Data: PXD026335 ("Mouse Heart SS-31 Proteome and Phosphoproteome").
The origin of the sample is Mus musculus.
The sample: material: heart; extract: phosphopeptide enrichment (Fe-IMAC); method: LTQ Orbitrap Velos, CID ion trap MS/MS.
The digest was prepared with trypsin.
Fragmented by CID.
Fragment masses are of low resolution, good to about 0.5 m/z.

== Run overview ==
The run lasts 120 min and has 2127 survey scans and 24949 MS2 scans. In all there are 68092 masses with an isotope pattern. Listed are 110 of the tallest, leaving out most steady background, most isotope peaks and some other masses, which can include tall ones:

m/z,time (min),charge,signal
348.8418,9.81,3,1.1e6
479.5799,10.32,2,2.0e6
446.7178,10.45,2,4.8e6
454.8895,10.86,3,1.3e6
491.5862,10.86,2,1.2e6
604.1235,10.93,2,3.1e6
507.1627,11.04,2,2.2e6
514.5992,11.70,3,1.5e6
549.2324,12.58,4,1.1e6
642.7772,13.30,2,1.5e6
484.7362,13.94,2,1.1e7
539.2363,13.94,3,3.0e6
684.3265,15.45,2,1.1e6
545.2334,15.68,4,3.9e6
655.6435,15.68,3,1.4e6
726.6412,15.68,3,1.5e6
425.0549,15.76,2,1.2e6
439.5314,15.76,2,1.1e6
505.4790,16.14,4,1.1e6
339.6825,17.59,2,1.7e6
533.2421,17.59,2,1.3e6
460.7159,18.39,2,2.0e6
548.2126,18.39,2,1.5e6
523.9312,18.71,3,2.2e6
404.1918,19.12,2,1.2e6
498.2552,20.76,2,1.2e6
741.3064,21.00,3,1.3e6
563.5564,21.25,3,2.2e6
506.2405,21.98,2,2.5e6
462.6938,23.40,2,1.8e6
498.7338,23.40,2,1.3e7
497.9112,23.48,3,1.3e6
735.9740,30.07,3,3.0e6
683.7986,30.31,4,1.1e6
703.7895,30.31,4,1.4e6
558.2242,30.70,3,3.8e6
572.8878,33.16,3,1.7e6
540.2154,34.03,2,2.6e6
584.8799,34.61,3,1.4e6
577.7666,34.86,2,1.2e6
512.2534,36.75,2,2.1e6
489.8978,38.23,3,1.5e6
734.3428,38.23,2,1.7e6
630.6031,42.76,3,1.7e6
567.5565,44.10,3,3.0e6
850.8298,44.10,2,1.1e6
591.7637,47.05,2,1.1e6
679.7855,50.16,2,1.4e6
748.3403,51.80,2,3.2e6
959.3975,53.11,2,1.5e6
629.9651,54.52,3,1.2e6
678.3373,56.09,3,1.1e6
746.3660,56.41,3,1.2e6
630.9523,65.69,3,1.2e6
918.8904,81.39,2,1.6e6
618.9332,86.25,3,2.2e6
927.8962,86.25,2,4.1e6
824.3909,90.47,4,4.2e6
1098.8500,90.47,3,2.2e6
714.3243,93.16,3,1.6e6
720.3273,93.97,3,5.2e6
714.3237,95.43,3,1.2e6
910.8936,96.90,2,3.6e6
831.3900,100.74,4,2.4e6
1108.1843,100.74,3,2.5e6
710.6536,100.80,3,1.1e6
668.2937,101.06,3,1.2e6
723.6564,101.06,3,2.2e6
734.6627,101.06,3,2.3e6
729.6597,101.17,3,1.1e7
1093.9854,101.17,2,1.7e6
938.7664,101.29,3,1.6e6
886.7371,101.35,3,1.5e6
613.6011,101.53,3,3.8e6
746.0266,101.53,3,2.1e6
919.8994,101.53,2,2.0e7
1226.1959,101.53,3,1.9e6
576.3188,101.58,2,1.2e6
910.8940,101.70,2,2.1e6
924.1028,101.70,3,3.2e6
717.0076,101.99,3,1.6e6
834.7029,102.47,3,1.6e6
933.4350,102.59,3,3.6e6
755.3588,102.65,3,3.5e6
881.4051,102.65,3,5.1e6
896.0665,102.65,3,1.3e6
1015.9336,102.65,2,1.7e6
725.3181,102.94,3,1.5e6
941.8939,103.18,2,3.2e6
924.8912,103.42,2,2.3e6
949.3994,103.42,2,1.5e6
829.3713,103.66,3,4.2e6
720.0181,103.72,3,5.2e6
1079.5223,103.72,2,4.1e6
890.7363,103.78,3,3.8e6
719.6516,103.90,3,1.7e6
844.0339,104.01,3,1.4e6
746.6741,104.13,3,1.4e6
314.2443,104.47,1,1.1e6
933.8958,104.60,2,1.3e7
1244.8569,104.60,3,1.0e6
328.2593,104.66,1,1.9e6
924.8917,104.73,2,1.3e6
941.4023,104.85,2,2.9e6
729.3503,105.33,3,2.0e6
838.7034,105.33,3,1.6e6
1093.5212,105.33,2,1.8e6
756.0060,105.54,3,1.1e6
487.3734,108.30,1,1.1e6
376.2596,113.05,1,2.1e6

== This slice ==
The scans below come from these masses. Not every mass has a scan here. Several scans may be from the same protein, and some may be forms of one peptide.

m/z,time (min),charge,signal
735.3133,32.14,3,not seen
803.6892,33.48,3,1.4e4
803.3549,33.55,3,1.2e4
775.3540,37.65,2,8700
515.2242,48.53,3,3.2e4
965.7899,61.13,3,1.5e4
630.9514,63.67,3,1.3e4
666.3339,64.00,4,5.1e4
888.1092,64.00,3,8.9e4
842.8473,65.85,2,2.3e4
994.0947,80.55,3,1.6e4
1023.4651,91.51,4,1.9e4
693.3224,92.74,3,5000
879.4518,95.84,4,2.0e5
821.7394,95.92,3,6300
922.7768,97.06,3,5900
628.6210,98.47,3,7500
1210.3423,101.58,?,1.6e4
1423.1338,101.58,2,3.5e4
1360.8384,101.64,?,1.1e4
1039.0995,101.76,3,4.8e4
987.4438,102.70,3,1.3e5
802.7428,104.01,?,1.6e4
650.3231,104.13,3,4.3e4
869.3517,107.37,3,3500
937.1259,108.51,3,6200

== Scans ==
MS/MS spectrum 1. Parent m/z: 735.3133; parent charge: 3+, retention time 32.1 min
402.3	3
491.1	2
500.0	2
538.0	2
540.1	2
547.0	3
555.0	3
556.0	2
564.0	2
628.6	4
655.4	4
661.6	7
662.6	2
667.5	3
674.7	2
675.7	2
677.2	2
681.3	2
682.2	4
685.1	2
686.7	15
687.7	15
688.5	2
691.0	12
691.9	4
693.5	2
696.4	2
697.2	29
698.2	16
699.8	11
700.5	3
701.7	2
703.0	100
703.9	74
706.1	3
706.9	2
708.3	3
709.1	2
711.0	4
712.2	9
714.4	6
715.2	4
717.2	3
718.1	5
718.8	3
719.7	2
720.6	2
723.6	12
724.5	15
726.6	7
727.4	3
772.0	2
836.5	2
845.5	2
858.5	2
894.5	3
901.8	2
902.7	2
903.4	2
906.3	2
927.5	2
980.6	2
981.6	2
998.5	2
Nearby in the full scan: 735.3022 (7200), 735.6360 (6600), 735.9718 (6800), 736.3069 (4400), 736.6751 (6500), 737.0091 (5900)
Sequence: [Acetyl]-MRNSSS[Phospho]VPPKDQGES[Phospho]NIR
Certainty: less likely
Other candidates: [Acetyl]-MRNS[Phospho]SSVPPKDQGES[Phospho]NIR - less likely; [Acetyl]-MRNSS[Phospho]SVPPKDQGES[Phospho]NIR - less likely
The peaks do not settle the modification site.
Protein: Zinc finger protein 438 (Zfp438, Q8BFX2), if the peptide is right
Identified fragments under the best match: 402.3 is y(3), 703.0 is p-H3PO4^3

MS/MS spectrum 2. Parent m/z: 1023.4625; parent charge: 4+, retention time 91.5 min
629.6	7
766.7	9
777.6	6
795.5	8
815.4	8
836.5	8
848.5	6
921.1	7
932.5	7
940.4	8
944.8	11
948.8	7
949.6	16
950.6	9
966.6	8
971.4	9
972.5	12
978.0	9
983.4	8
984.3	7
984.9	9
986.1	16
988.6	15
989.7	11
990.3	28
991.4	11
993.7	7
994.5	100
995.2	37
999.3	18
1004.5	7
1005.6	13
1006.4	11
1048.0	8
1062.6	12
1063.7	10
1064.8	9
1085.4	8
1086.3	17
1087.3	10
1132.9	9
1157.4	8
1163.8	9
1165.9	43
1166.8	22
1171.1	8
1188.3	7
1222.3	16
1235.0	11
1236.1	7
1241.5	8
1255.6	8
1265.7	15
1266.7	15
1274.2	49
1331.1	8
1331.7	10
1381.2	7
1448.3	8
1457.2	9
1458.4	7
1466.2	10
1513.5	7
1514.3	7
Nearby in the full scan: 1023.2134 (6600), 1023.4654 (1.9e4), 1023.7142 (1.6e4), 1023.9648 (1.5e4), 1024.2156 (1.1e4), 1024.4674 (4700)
Sequence: ATNHGVGQAILTS[Phospho]TESLC[Carbamidomethyl]C[Carbamidomethyl]ETSSFSDKYGLGHVTEPR at M+1
Certainty: about even
Other candidates: ATNHGVGQAILTST[Phospho]ESLC[Carbamidomethyl]C[Carbamidomethyl]ETSSFSDKYGLGHVTEPR at M+1 - less likely; ATNHGVGQAILT[Phospho]STESLC[Carbamidomethyl]C[Carbamidomethyl]ETSSFSDKYGLGHVTEPR at M+1 - less likely; ATNHGVGQAILTSTES[Phospho]LC[Carbamidomethyl]C[Carbamidomethyl]ETSSFSDKYGLGHVTEPR at M+1 - less likely
The peaks do not settle the modification site.
Protein: Perilipin-4 (Plin4, O88492)
Identified fragments under the best match: 795.5 is y(7), 836.5 is b(9), 932.5 is b(10)-NH3, 949.6 is b(10), 950.6 is b(10) iso1, 1005.6 is y(18)^2, 1048.0 is y(27)^3, 1062.6 is b(11), 1063.7 is b(11) iso1, 1085.4 is y(19)^2 or y(28)^3, 1165.9 is y(20)^2, 1171.1 is y(31)^3, 1222.3 is y(21)^2, 1265.7 is y(22)^2

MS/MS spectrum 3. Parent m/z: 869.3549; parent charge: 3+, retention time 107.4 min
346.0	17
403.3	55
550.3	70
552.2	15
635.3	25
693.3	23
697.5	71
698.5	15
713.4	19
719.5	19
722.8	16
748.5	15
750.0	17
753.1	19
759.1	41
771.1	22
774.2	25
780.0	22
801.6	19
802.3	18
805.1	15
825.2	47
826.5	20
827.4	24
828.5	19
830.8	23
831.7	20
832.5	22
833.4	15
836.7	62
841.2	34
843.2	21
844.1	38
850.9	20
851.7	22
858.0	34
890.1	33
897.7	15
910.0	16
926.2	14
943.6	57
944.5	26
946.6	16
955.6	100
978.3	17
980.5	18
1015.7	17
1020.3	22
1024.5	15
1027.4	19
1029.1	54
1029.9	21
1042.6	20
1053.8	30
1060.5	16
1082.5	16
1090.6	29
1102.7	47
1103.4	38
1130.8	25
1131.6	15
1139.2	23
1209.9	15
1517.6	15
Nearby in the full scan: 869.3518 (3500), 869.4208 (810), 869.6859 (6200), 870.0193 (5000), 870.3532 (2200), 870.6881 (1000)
Sequence: EGGSGS[Phospho]PSFSSPMDIFDMFFGGGGR
Certainty: about even
Other candidates: EGGS[Phospho]GSPSFSSPMDIFDMFFGGGGR - less likely; EGGSGSPS[Phospho]FSSPMDIFDMFFGGGGR - less likely; EGGSGSPSFSS[Phospho]PMDIFDMFFGGGGR - less likely
The peaks do not settle the modification site.
Protein: DnaJ homolog subfamily A member 4 (Dnaja4, Q9JMC3)
Identified fragments under the best match: 403.3 is y(5), 550.3 is y(6), 693.3 is b(14)-H2O^2, 697.5 is y(7), 698.5 is y(7) iso1, 750.0 is b(15)-H2O^2, 759.1 is b(15)^2, 774.2 is y(14)^2, 828.5 is y(8), 832.5 is b(16)^2, 836.7 is p-H3PO4^3, 841.2 is b(17)-H3PO4^2, 890.1 is b(17)^2, 943.6 is y(9), 944.5 is y(9) iso1, 946.6 is b(18)-H2O^2, 955.6 is b(18)^2, 978.3 is y(18)^2, 1029.1 is b(19)^2, 1053.8 is b(20)-H3PO4^2, 1060.5 is b(11), 1090.6 is y(10), 1102.7 is b(20)^2, 1139.2 is b(23)-H3PO4^2

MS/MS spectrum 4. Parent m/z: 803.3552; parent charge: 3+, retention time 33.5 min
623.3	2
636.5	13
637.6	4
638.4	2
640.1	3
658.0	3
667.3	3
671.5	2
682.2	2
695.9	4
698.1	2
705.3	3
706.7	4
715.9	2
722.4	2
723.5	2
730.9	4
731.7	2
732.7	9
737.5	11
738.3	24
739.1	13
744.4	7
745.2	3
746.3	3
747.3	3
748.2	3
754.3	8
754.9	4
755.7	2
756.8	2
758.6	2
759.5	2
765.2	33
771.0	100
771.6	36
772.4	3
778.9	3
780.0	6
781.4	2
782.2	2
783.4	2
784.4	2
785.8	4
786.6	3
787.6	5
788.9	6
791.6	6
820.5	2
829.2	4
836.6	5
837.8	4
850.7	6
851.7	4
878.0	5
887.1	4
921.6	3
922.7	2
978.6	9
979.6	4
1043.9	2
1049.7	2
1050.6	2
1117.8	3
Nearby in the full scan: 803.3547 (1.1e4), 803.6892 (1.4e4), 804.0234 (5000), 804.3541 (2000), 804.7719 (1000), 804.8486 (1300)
Sequence: SHS[Phospho]RQAS[Phospho]TDAGTAGALTPQHVR
Certainty: less likely
Other candidates: S[Phospho]HSRQAS[Phospho]TDAGTAGALTPQHVR - less likely; S[Phospho]HS[Phospho]RQASTDAGTAGALTPQHVR - less likely; SHS[Phospho]RQAST[Phospho]DAGTAGALTPQHVR - less likely
The peaks do not settle the modification site.
Protein: Transcriptional coactivator YAP1 (Yap1, P46938), if the peptide is right
Identified fragments under the best match: 636.5 is y(5), 637.6 is y(5) iso1, 730.9 is b(15)-H3PO4^2, 737.5 is y(6), 747.3 is b(6), 771.0 is p-H3PO4^3, 787.6 is b(16)-H3PO4^2, 850.7 is y(7), 851.7 is y(7) iso1, 921.6 is y(8), 978.6 is y(9), 979.6 is y(9) iso1, 1049.7 is y(10)

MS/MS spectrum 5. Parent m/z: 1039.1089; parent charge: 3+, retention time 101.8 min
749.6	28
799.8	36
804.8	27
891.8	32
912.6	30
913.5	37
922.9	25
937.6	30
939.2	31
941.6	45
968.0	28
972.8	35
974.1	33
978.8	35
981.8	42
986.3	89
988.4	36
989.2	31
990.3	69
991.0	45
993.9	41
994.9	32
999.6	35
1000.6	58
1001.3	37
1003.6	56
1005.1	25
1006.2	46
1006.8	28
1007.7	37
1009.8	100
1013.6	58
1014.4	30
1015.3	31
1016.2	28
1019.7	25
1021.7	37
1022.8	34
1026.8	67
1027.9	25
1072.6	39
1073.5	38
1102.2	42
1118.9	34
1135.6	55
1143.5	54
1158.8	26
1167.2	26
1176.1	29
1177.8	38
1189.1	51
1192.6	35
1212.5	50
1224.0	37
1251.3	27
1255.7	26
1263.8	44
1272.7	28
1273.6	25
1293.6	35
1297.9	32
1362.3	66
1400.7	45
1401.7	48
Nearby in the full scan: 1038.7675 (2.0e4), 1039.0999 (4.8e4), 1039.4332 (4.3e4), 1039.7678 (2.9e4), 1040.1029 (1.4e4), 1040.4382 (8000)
Sequence: RGTGGDS[Phospho]GPEEDYLSLGAEAC[Carbamidomethyl]NFMQSSAK at M+1
Certainty: about even
Other candidates: RGT[Phospho]GGDSGPEEDYLSLGAEAC[Carbamidomethyl]NFMQSSAK at M+1 - less likely; RGTGGDSGPEEDYLS[Phospho]LGAEAC[Carbamidomethyl]NFMQSSAK at M+1 - less likely; RGTGGDSGPEEDY[Phospho]LSLGAEAC[Carbamidomethyl]NFMQSSAK at M+1 - less likely
The peaks do not settle the modification site.
Protein: Synaptopodin-2 (Synpo2, Q91YE8), if the peptide is right
Identified fragments under the best match: 912.6 is y(8), 937.6 is b(19)-H3PO4^2, 939.2 is y(17)^2, 1006.2 is p-H3PO4^3, 1072.6 is y(9), 1102.2 is b(21)^2, 1143.5 is y(10), 1272.7 is y(11), 1273.6 is y(11) iso1, 1362.3 is b(25)^2, 1400.7 is y(13), 1401.7 is b(13)

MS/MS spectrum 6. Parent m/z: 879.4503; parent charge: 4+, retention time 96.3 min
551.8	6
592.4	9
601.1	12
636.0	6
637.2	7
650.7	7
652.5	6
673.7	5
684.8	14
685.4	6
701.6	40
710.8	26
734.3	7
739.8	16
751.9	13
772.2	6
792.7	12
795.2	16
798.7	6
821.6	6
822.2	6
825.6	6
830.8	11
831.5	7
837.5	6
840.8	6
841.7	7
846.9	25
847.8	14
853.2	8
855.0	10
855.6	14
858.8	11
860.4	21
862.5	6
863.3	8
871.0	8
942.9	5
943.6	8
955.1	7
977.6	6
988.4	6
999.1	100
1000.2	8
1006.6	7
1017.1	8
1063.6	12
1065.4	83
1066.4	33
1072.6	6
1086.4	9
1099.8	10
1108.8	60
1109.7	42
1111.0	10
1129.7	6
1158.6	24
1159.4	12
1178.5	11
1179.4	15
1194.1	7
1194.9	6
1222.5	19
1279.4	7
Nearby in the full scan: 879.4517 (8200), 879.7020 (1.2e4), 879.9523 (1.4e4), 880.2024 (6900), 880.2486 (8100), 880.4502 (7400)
Sequence: AHSS[Phospho]PASLQLGAVSPGTLTASGVVSGPAAAPAAQHLR
Certainty: more likely than not
Other candidates: AHS[Phospho]SPASLQLGAVSPGTLTASGVVSGPAAAPAAQHLR - less likely; AHSSPAS[Phospho]LQLGAVSPGTLTASGVVSGPAAAPAAQHLR - less likely
The peaks do not settle the modification site.
Protein: Transcriptional coactivator YAP1 (Yap1, P46938)
Identified fragments under the best match: 601.1 is b(12)^2, 710.8 is y(23)^3, 739.8 is y(24)^3, 792.7 is y(7), 795.2 is y(17)^2, 830.8 is y(18)^2, 831.5 is b(8), 855.0 is p-H3PO4^4, 863.3 is y(8), 1065.4 is y(23)^2, 1072.6 is b(10), 1086.4 is b(24)-H3PO4^2, 1099.8 is y(24)-H2O^2, 1108.8 is y(24)^2, 1158.6 is y(25)^2 or b(26)-H3PO4^2, 1178.5 is b(25)^2, 1222.5 is y(27)^2

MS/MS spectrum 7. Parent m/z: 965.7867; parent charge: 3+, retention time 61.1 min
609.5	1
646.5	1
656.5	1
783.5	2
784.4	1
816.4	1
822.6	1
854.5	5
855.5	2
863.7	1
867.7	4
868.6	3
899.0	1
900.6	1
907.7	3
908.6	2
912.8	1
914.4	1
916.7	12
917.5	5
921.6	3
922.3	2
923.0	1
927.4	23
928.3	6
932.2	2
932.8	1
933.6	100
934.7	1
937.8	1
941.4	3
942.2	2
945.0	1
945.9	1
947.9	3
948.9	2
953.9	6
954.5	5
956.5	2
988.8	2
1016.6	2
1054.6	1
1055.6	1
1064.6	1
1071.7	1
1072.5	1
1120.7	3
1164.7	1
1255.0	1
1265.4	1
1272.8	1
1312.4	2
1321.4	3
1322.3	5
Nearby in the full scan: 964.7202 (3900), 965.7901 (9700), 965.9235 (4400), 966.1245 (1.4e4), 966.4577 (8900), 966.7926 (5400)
Sequence: RPLTTSPS[Phospho]LEGTQETYTVAHEENVR
Certainty: about even
Other candidates: RPLTTS[Phospho]PSLEGTQETYTVAHEENVR - less likely
The peaks do not settle the modification site.
Protein: MAPK regulated corepressor interacting protein 2 (Mcrip2, Q9CQB2), if the peptide is right
Identified fragments under the best match: 783.5 is y(6), 854.5 is y(7), 855.5 is y(7) iso1, 867.7 is y(15)^2, 921.6 is b(16)^2, 933.6 is p-H3PO4^3, 1120.7 is y(19)^2, 1321.4 is y(24)-H3PO4^2

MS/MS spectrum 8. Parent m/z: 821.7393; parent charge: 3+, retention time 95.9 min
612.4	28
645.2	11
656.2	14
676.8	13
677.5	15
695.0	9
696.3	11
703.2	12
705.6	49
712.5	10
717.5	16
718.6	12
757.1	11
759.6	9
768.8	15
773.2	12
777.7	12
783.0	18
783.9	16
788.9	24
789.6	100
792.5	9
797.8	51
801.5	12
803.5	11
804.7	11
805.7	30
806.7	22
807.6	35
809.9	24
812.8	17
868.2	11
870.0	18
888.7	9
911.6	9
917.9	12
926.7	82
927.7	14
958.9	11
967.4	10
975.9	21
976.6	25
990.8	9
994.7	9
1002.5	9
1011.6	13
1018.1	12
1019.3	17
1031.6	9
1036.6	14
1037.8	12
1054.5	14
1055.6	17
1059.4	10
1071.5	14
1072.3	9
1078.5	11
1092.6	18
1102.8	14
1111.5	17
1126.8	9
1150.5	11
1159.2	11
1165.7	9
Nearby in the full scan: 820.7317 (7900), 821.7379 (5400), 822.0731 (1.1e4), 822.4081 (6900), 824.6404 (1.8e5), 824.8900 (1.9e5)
Sequence: AEQLAVNGASLGPSIS[Phospho]EPDLTSVK
Certainty: highly likely
Other candidates: AEQLAVNGASLGPS[Phospho]ISEPDLTSVK - less likely
The peaks do not settle the modification site.
Protein: Tyrosine-protein phosphatase non-receptor type 14 (Ptpn14, Q62130)
Identified fragments under the best match: 612.4 is b(6), 705.6 is y(13)^2, 759.6 is y(7), 805.7 is y(15)^2, 888.7 is y(8), 926.7 is y(18)^2, 1011.6 is y(20)^2, 1054.5 is b(11), 1055.6 is y(9), 1159.2 is b(23)^2

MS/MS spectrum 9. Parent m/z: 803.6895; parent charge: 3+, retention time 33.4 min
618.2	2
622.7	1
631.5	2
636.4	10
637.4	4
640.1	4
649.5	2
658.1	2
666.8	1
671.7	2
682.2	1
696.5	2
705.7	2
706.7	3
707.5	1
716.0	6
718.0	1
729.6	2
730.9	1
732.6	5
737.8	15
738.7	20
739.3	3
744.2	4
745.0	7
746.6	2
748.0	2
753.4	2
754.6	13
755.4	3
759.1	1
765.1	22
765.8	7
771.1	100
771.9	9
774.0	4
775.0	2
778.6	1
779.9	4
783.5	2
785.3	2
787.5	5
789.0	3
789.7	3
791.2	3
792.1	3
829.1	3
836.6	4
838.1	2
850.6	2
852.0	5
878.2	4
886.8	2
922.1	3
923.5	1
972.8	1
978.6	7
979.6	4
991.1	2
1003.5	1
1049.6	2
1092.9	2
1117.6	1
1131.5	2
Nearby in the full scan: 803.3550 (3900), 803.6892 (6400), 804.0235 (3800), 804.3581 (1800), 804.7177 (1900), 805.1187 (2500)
Sequence: S[Phospho]HS[Phospho]RQASTDAGTAGALTPQHVR at M+1
Certainty: less likely
Other candidates: S[Phospho]HSRQAS[Phospho]TDAGTAGALTPQHVR at M+1 - less likely; SHS[Phospho]RQAS[Phospho]TDAGTAGALTPQHVR at M+1 - less likely
The peaks do not settle the modification site.
Protein: Transcriptional coactivator YAP1 (Yap1, P46938), if the peptide is right
Identified fragments under the best match: 636.4 is y(5), 637.4 is y(5) iso1, 640.1 is y(13)^2, 771.1 is p-H3PO4^3, 779.9 is b(15)^2, 787.5 is b(16)-H3PO4^2, 838.1 is b(17)-H3PO4^2, 850.6 is y(7), 978.6 is y(9), 979.6 is y(9) iso1

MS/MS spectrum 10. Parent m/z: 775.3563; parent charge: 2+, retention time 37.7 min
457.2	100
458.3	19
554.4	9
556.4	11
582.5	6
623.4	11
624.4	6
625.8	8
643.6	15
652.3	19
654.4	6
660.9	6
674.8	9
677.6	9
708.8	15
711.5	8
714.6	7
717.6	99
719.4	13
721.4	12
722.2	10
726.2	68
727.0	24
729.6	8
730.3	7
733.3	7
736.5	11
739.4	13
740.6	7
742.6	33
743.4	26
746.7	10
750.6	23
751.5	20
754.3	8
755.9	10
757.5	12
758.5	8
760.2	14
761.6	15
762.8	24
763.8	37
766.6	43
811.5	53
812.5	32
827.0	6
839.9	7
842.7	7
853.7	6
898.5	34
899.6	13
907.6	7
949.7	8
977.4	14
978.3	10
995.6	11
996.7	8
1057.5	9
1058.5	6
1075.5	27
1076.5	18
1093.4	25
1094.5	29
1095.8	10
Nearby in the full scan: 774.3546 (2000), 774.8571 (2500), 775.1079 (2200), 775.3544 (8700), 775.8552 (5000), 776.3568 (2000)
Sequence: NSSS[Phospho]PVSPASVPGQR
Certainty: highly likely
Other candidates: NSS[Phospho]SPVSPASVPGQR - less likely
The peaks do not settle the modification site.
Protein: Probable E3 ubiquitin-protein ligase IRF2BPL (Irf2bpl, Q8K3X4)
Identified fragments under the best match: 457.2 is y(4), 458.3 is y(4) iso1, 556.4 is y(5), 582.5 is y(12)-H3PO4^2, 625.8 is y(13)-H3PO4^2, 652.3 is b(6), 726.2 is p-H3PO4^2, 739.4 is b(7), 740.6 is b(7) iso1, 766.6 is p-H2O^2, 811.5 is y(8), 812.5 is y(8) iso1, 898.5 is y(9), 899.6 is y(9) iso1, 977.4 is b(10)-NH3, 978.3 is b(10)-NH3 iso1, 1075.5 is b(11)-H2O, 1076.5 is b(11)-H2O iso1, 1093.4 is b(11), 1094.5 is y(11)

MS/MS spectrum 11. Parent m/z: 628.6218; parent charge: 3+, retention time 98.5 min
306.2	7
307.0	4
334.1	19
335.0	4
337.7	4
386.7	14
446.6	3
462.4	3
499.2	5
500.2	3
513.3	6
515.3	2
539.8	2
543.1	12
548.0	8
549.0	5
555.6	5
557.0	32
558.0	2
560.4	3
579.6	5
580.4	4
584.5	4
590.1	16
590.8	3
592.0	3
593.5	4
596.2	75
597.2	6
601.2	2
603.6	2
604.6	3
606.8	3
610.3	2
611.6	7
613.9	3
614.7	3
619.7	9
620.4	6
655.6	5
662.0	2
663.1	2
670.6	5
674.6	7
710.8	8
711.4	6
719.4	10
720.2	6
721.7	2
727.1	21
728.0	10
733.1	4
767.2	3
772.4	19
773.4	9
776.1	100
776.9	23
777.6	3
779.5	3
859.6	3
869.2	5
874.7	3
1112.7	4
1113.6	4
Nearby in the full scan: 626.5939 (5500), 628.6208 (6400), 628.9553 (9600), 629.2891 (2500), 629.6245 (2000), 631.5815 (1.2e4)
Sequence: FWLQAEHLSPDAS[Phospho]FR
Certainty: almost certain
Protein: Myomesin 2 (Myom2, Q14BI5)
Identified fragments: 306.2 is a(2), 334.1 is b(2), 386.7 is y(6)^2, 462.4 is y(4)-H3PO4, 513.3 is b(8)^2, 543.1 is y(4)-NH3, 548.0 is b(9)-H2O^2, 557.0 is b(9)^2, 560.4 is y(4), 596.2 is p-H3PO4^3, 619.7 is y(10)^2, 710.8 is y(12)-NH3^2 or y(12)-H2O^2, 719.4 is y(12)^2, 727.1 is y(13)-H3PO4^2, 733.1 is b(13)-H3PO4^2, 772.4 is y(6), 773.4 is y(6) iso1, 776.1 is y(13)^2, 1112.7 is b(9)

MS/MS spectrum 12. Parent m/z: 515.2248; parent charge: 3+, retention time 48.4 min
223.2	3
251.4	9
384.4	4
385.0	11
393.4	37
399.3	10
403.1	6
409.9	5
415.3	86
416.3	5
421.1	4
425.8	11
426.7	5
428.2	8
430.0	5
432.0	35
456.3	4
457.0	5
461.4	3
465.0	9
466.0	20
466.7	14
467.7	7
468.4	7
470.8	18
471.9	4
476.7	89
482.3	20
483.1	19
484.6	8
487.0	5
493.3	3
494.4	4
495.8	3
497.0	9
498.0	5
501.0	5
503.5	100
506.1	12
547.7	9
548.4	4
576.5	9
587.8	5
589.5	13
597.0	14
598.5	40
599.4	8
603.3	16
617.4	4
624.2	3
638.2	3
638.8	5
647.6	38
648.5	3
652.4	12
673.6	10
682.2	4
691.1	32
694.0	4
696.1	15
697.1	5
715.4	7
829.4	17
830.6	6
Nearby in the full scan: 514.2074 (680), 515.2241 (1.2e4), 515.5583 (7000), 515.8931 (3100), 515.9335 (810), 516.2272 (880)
Sequence: YSTS[Phospho]PVPEHFGSR
Certainty: almost certain
Protein: RelA-associated inhibitor (Ppp1r13l, Q5I1X5)
Identified fragments: 223.2 is a(2), 415.3 is y(7)^2, 432.0 is y(11)^3, 465.0 is y(8)^2, 466.0 is y(4), 547.7 is y(10)-H3PO4^2, 597.0 is y(10)^2, 598.5 is y(11)-H3PO4^2, 603.3 is y(5), 617.4 is b(6)-H3PO4, 647.6 is y(11)^2, 691.1 is y(12)^2, 829.4 is y(7), 830.6 is y(7) iso1

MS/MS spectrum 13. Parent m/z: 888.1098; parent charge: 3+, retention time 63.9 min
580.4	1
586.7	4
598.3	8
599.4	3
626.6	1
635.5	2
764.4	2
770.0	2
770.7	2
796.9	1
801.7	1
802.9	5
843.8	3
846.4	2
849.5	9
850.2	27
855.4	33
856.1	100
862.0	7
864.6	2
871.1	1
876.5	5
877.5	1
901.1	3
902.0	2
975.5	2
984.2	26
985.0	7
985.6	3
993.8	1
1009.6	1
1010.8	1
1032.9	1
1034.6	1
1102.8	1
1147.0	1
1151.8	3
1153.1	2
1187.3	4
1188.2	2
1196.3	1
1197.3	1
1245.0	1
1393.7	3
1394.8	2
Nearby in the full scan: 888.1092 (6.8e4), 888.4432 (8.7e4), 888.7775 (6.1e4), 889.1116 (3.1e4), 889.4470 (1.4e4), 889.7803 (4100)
Sequence: AADRLPNLASPSAEGPPRPS[Phospho]PGTAPR
Certainty: highly likely
Protein: Target of Myb1 membrane trafficking protein (Tom1, O88746)
Identified fragments: 586.7 is y(12)-H3PO4^2, 598.3 is y(6), 599.4 is y(6) iso1, 635.5 is y(12)^2, 855.4 is p-H3PO4^3, 862.0 is y(17)-H2O^2, 901.1 is b(18)^2, 984.2 is b(20)-H3PO4^2, 1151.8 is b(23)-H2O^2, 1187.3 is b(24)-H2O^2, 1393.7 is b(14), 1394.8 is b(14) iso1

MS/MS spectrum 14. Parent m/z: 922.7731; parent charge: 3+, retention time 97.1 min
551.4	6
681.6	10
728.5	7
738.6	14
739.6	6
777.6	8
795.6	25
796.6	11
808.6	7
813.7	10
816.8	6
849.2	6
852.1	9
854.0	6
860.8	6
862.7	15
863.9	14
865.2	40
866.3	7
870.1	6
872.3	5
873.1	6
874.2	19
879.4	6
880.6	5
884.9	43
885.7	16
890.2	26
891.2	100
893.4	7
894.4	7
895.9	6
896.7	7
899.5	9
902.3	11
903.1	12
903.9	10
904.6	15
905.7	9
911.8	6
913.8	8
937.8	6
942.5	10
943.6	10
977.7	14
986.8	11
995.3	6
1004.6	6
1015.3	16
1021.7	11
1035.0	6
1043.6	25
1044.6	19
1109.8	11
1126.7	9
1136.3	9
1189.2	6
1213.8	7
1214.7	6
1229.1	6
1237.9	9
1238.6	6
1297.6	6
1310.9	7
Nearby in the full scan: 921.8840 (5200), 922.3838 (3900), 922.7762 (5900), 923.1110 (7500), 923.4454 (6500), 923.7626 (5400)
Sequence: GPRPGS[Phospho]LDYSSGEGLGLTFGGPSPGPVK
Certainty: about even
Other candidates: GPRPGSLDYS[Phospho]SGEGLGLTFGGPSPGPVK - less likely; GPRPGSLDYSS[Phospho]GEGLGLTFGGPSPGPVK - less likely
The peaks do not settle the modification site.
Protein: SH3 and multiple ankyrin repeat domains protein 3 (Shank3, Q4ACU6)
Identified fragments under the best match: 681.6 is y(7), 738.6 is y(8), 739.6 is y(8) iso1, 777.6 is b(15)^2, 795.6 is y(9), 796.6 is y(9) iso1, 813.7 is b(17)-H3PO4^2, 862.7 is b(17)^2, 890.2 is p-H3PO4^3, 937.8 is b(19)-H3PO4^2, 942.5 is y(10), 977.7 is b(19)-H2O^2, 986.8 is b(19)^2, 1015.3 is b(20)^2, 1043.6 is y(11) or b(21)^2, 1126.7 is b(23)-H2O^2, 1213.8 is y(13), 1214.7 is y(13) iso1, 1310.9 is b(27)^2

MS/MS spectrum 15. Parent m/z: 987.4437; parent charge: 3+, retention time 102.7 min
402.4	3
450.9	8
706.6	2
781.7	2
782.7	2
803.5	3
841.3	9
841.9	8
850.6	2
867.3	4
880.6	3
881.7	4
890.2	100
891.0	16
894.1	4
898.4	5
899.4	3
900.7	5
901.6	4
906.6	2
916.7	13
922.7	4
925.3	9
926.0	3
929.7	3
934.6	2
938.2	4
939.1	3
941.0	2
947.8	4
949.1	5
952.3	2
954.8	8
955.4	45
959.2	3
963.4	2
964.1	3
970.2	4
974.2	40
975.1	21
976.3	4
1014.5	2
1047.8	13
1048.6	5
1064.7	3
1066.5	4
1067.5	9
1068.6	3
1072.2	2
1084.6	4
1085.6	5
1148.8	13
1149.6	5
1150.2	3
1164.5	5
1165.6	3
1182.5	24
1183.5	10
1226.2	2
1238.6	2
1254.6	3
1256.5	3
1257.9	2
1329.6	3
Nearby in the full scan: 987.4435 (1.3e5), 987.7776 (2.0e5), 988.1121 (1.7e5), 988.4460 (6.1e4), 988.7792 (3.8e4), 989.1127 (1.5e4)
Sequence: SVTS[Phospho]PISDFPAPPPYSAVS[Phospho]PPPEAFSR
Certainty: about even
Other candidates: S[Phospho]VTSPISDFPAPPPYSAVS[Phospho]PPPEAFSR - less likely; SVT[Phospho]SPISDFPAPPPYSAVS[Phospho]PPPEAFSR - less likely
The peaks do not settle the modification site.
Protein: Synaptopodin-2 (Synpo2, Q91YE8)
Identified fragments under the best match: 450.9 is y(8)^2, 803.5 is y(7), 841.3 is y(15)^2 or y(16)-H3PO4^2, 867.3 is b(8), 890.2 is y(16)^2, 900.7 is y(8), 925.3 is y(18)-H3PO4^2 or y(17)^2, 954.8 is p-H3PO4^3, 974.2 is y(18)^2, 1014.5 is b(9), 1047.8 is y(19)^2, 1067.5 is y(9), 1084.6 is b(11)-H3PO4, 1148.8 is y(21)^2, 1164.5 is b(11)-H2O, 1165.6 is b(11)-H2O iso1, 1182.5 is b(11), 1183.5 is b(11) iso1

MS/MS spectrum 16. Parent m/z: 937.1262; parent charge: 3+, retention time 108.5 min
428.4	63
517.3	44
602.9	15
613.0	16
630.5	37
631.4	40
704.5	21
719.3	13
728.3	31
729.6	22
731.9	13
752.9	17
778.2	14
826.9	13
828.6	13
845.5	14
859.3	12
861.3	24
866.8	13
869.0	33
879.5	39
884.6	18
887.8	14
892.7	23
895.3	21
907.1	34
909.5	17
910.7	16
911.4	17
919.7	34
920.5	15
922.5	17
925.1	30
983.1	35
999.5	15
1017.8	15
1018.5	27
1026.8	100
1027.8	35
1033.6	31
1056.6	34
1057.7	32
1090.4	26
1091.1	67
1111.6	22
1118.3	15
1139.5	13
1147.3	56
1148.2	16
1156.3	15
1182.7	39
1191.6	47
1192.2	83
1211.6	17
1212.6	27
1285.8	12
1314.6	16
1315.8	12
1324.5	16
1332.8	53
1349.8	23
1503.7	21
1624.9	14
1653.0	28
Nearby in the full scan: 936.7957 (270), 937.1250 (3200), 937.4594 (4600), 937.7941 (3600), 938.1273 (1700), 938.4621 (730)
Sequence: [Formyl]-IVEFLQSFDEITAMTGDGVNDAPALK
Certainty: about even
Protein: Sarcoplasmic/endoplasmic reticulum calcium ATPase 2 (Atp2a2, O55143), if the peptide is right
Identified fragments: 428.4 is y(4), 517.3 is b(4), 630.5 is b(5), 728.3 is y(7), 826.9 is b(14)^2, 845.5 is b(7), 884.6 is y(9), 909.5 is y(18)^2, 983.1 is y(19)^2, 999.5 is y(10), 1017.8 is y(20)-H2O^2, 1026.8 is y(20)^2, 1056.6 is y(11), 1147.3 is y(22)^2, 1156.3 is b(21)^2, 1182.7 is b(22)-H2O^2, 1191.6 is b(22)^2, 1349.8 is b(11), 1503.7 is b(13)-H2O, 1653.0 is b(14)

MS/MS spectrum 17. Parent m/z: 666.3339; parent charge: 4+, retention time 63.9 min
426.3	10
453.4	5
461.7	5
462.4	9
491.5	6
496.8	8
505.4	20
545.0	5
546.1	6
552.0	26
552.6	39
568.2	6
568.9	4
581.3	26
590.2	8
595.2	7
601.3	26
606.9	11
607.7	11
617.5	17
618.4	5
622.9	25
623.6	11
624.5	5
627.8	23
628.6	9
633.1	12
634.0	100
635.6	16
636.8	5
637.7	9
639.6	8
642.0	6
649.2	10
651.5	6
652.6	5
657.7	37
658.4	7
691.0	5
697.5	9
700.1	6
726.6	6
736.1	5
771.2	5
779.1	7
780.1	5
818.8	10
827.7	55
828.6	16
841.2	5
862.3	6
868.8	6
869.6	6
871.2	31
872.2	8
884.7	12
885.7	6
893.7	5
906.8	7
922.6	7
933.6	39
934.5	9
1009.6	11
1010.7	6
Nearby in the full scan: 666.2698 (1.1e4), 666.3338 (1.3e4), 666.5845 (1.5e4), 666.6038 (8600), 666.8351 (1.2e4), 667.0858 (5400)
Sequence: AADRLPNLASPSAEGPPRPS[Phospho]PGTAPR
Certainty: more likely than not
Other candidates: AADRLPNLASPSAEGPPRPSPGT[Phospho]APR - less likely
The peaks do not settle the modification site.
Protein: Target of Myb1 membrane trafficking protein (Tom1, O88746)
Identified fragments under the best match: 426.3 is b(8)^2 or y(4)-H2O, 505.4 is b(10)^2, 581.3 is y(6)-NH3 or y(17)^3, 606.9 is y(11)^2, 633.1 is b(13)^2, 635.6 is y(12)^2, 697.5 is b(14)^2, 827.7 is y(16)^2, 871.2 is y(17)^2, 922.6 is b(9), 1009.6 is b(10), 1010.7 is b(10) iso1

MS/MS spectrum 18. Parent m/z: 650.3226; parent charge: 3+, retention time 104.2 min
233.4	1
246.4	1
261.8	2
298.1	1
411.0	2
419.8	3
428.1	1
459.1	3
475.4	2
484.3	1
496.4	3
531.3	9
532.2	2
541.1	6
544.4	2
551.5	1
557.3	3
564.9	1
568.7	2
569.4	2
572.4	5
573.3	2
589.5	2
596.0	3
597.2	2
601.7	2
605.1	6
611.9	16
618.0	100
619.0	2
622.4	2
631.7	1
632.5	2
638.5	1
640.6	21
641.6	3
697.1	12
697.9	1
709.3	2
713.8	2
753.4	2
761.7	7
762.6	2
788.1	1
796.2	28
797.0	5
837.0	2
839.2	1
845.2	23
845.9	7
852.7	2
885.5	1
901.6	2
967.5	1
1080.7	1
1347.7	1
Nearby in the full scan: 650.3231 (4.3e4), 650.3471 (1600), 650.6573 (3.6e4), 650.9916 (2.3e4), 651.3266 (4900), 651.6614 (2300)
Sequence: FLS[Phospho]ELAQLEENVHLAR
Certainty: almost certain
Protein: Myomesin 2 (Myom2, Q14BI5)
Identified fragments: 419.8 is y(7)^2, 496.4 is y(4), 541.1 is y(9)^2, 557.3 is b(4), 601.7 is y(15)^3, 605.1 is y(10)^2, 611.9 is b(10)-H2O^2, 618.0 is p-H3PO4^3, 640.6 is y(11)^2, 697.1 is y(12)^2, 761.7 is y(13)^2, 796.2 is b(13)^2 or y(14)-H3PO4^2, 845.2 is y(14)^2, 901.6 is y(15)^2

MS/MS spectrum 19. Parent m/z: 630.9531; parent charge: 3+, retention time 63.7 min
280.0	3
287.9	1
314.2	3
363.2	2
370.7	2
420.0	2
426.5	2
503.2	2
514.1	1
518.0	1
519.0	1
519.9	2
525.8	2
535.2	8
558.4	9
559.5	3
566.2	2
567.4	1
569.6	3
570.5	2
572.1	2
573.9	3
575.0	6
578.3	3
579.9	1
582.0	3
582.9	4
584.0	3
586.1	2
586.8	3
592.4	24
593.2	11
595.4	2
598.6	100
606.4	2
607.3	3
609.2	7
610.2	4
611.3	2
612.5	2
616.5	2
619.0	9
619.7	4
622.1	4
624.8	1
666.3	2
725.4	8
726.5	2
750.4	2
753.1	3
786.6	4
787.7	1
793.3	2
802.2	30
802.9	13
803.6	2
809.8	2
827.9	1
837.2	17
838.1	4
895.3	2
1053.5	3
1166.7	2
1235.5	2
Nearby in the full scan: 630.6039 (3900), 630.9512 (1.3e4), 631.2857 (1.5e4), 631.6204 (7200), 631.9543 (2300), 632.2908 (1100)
Sequence: AFTGREFDELS[Phospho]PSAQR
Certainty: highly likely
Protein: Sarcoplasmic/endoplasmic reticulum calcium ATPase 2 (Atp2a2, O55143)
Identified fragments: 314.2 is y(6)-H3PO4^2, 363.2 is y(6)^2, 420.0 is y(7)^2, 558.4 is y(5), 559.5 is y(5) iso1, 598.6 is p-H3PO4^3, 725.4 is y(6), 726.5 is y(6) iso1, 837.2 is y(14)^2, 1053.5 is b(9), 1235.5 is b(11)-H3PO4

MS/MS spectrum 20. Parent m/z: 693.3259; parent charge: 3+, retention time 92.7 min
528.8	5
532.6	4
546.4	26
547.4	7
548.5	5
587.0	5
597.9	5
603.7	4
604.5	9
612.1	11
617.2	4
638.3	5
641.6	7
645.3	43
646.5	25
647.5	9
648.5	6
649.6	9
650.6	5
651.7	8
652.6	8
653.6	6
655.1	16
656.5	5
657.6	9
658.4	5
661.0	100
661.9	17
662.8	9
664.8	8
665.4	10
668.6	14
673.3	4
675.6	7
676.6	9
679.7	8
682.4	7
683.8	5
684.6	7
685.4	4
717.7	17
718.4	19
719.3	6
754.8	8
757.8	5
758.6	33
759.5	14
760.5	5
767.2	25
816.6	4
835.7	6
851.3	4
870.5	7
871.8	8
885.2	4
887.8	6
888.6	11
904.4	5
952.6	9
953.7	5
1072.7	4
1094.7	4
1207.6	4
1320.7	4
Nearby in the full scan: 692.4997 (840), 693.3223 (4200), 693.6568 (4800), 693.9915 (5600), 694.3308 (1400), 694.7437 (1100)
Sequence: KFS[Phospho]AAC[Carbamidomethyl]NFSNILVNQER
Certainty: about even
Other candidates: KFSAAC[Carbamidomethyl]NFS[Phospho]NILVNQER - about even
The peaks do not settle the modification site.
Protein: Endonuclease/exonuclease/phosphatase family domain-containing protein 1 (Eepd1, Q3TGW2)
Identified fragments under the best match: 546.4 is y(4), 604.5 is b(10)^2, 612.1 is b(11)-H3PO4^2, 645.3 is y(5), 661.0 is p-H3PO4^3, 668.6 is b(12)-H3PO4^2, 717.7 is b(12)^2, 758.6 is y(6), 759.5 is y(6) iso1, 767.2 is b(13)^2, 871.8 is y(7), 952.6 is b(16)^2, 1072.7 is y(9), 1207.6 is b(10), 1320.7 is b(11)

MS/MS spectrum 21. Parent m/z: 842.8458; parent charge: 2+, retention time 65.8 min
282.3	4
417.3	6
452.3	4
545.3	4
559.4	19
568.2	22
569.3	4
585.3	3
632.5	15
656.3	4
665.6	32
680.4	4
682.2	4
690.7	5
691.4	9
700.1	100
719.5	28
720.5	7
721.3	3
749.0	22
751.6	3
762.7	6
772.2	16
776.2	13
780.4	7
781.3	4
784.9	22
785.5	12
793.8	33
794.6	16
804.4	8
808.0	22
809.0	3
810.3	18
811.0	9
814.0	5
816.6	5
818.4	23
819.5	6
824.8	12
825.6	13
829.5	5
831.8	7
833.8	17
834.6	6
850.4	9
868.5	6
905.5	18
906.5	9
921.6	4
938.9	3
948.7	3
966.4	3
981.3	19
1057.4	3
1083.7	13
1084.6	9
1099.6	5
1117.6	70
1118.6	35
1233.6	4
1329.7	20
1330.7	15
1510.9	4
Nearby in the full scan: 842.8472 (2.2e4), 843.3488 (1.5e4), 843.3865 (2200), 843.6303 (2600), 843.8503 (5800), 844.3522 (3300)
Sequence: STS[Phospho]PDPDWSSQLER
Certainty: almost certain
Protein: Synaptopodin-2 (Synpo2, Q91YE8)
Identified fragments: 417.3 is y(3), 545.3 is y(4), 559.4 is y(9)^2, 568.2 is b(5), 569.3 is b(5) iso1, 632.5 is y(5), 665.6 is y(11)^2, 682.2 is b(7)-H3PO4, 700.1 is y(12)-H3PO4^2, 719.5 is y(6), 720.5 is y(6) iso1, 749.0 is y(12)^2, 780.4 is b(7), 781.3 is b(7) iso1, 793.8 is p-H3PO4^2, 833.8 is p-H2O^2, 868.5 is b(8)-H3PO4, 905.5 is y(7), 906.5 is y(7) iso1, 966.4 is b(8), 1099.6 is y(9)-H2O, 1117.6 is y(9), 1118.6 is y(9) iso1, 1329.7 is y(11), 1330.7 is y(11) iso1

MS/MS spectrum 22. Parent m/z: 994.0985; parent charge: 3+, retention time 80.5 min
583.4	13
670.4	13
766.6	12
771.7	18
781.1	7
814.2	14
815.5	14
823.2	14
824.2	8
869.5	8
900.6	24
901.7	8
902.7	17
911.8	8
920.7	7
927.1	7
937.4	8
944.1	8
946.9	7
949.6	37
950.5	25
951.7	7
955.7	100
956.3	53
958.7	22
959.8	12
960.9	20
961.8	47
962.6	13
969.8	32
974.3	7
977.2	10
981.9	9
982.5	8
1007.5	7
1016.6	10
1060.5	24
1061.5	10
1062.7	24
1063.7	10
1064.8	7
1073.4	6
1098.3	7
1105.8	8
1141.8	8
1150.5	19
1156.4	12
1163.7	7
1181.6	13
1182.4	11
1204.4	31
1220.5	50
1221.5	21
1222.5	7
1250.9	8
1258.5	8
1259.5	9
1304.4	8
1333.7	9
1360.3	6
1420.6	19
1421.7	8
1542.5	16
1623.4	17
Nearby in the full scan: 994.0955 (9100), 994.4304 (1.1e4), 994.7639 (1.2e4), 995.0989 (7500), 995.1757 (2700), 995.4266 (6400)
Sequence: ATNHGVGQAILTS[Phospho]TESLC[Carbamidomethyl]C[Carbamidomethyl]ETSSFSDK
Certainty: about even
Other candidates: ATNHGVGQAILTST[Phospho]ESLC[Carbamidomethyl]C[Carbamidomethyl]ETSSFSDK - less likely; ATNHGVGQAILTSTES[Phospho]LC[Carbamidomethyl]C[Carbamidomethyl]ETSSFSDK - less likely; ATNHGVGQAILT[Phospho]STESLC[Carbamidomethyl]C[Carbamidomethyl]ETSSFSDK - less likely
The peaks do not settle the modification site.
Protein: Perilipin-4 (Plin4, O88492)
Identified fragments under the best match: 583.4 is y(5), 670.4 is y(6), 766.6 is y(13)-H2O^2, 781.1 is b(15)^2, 815.5 is b(16)-H2O^2, 900.6 is y(8), 901.7 is y(8) iso1, 949.6 is b(10), 950.5 is b(10) iso1, 961.8 is p-H3PO4^3, 1007.5 is y(17)-H2O^2, 1016.6 is y(17)^2, 1060.5 is y(9), 1061.5 is y(9) iso1, 1062.7 is b(11), 1063.7 is b(11) iso1, 1105.8 is b(20)^2, 1156.4 is b(21)^2, 1163.7 is b(12), 1220.5 is y(10), 1221.5 is y(10) iso1, 1250.9 is y(22)^2, 1333.7 is y(11), 1360.3 is b(25)^2, 1420.6 is y(12), 1421.7 is y(12) iso1

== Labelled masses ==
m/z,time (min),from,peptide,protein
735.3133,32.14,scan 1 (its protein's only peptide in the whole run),[Acetyl]-MRNSSS[Phospho]VPPKDQGES[Phospho]NIR (only a guess),"Zfp438, if the peptide is right (rests on one peptide)"
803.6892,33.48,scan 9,S[Phospho]HS[Phospho]RQASTDAGTAGALTPQHVR at M+1 (only a guess),"Yap1, if the peptide is right"
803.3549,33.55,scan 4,SHS[Phospho]RQAS[Phospho]TDAGTAGALTPQHVR (only a guess),"Yap1, if the peptide is right"
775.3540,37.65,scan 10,NSSS[Phospho]PVSPASVPGQR (site uncertain),Irf2bpl
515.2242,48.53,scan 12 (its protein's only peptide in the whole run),YSTS[Phospho]PVPEHFGSR,Ppp1r13l (rests on one peptide)
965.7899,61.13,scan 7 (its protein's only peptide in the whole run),RPLTTSPS[Phospho]LEGTQETYTVAHEENVR (only a guess),"Mcrip2, if the peptide is right (rests on one peptide)"
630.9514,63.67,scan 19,AFTGREFDELS[Phospho]PSAQR,Atp2a2
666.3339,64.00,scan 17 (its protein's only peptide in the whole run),AADRLPNLASPSAEGPPRPS[Phospho]PGTAPR (site uncertain),Tom1 (rests on one peptide)
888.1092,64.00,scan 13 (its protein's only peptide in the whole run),AADRLPNLASPSAEGPPRPS[Phospho]PGTAPR,Tom1 (rests on one peptide)
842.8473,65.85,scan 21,STS[Phospho]PDPDWSSQLER,Synpo2
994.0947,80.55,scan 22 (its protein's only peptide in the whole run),ATNHGVGQAILTS[Phospho]TESLC[Carbamidomethyl]C[Carbamidomethyl]ETSSFSDK (site uncertain),Plin4 (rests on one peptide)
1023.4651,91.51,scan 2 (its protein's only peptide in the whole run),ATNHGVGQAILTS[Phospho]TESLC[Carbamidomethyl]C[Carbamidomethyl]ETSSFSDKYGLGHVTEPR at M+1 (site uncertain),Plin4 (rests on one peptide)
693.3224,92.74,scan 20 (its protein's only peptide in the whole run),KFS[Phospho]AAC[Carbamidomethyl]NFSNILVNQER (site uncertain),Eepd1 (rests on one peptide)
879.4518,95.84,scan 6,AHSS[Phospho]PASLQLGAVSPGTLTASGVVSGPAAAPAAQHLR (site uncertain),Yap1
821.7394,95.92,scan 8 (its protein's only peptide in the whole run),AEQLAVNGASLGPSIS[Phospho]EPDLTSVK (site uncertain),Ptpn14 (rests on one peptide)
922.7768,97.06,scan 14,GPRPGS[Phospho]LDYSSGEGLGLTFGGPSPGPVK (site uncertain),Shank3
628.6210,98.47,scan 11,FWLQAEHLSPDAS[Phospho]FR,Myom2
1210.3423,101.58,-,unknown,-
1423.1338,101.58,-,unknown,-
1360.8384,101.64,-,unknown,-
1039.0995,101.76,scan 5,RGTGGDS[Phospho]GPEEDYLSLGAEAC[Carbamidomethyl]NFMQSSAK at M+1 (only a guess),"Synpo2, if the peptide is right"
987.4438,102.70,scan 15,SVTS[Phospho]PISDFPAPPPYSAVS[Phospho]PPPEAFSR (site uncertain),Synpo2
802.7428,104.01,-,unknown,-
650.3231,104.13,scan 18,FLS[Phospho]ELAQLEENVHLAR,Myom2
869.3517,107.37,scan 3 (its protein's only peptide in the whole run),EGGSGS[Phospho]PSFSSPMDIFDMFFGGGGR (site uncertain),Dnaja4 (rests on one peptide)
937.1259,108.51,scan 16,[Formyl]-IVEFLQSFDEITAMTGDGVNDAPALK (only a guess),"Atp2a2, if the peptide is right"

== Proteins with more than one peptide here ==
- Scans 2 and 22: 2 peptides of Perilipin-4 (Plin4, O88492). These scans cover residues 1114-1150 of its 1403 residues.
- Scans 11 and 18: 2 peptides of Myomesin 2 (Myom2, Q14BI5). These scans cover residues 104-119 and 1034-1048 of its 1463 residues.
- Scans 15 and 21: 2 peptides of Synaptopodin-2 (Synpo2, Q91YE8). These scans cover residues 218-231 and 600-626 of its 1087 residues. Scan 5 may belong here too.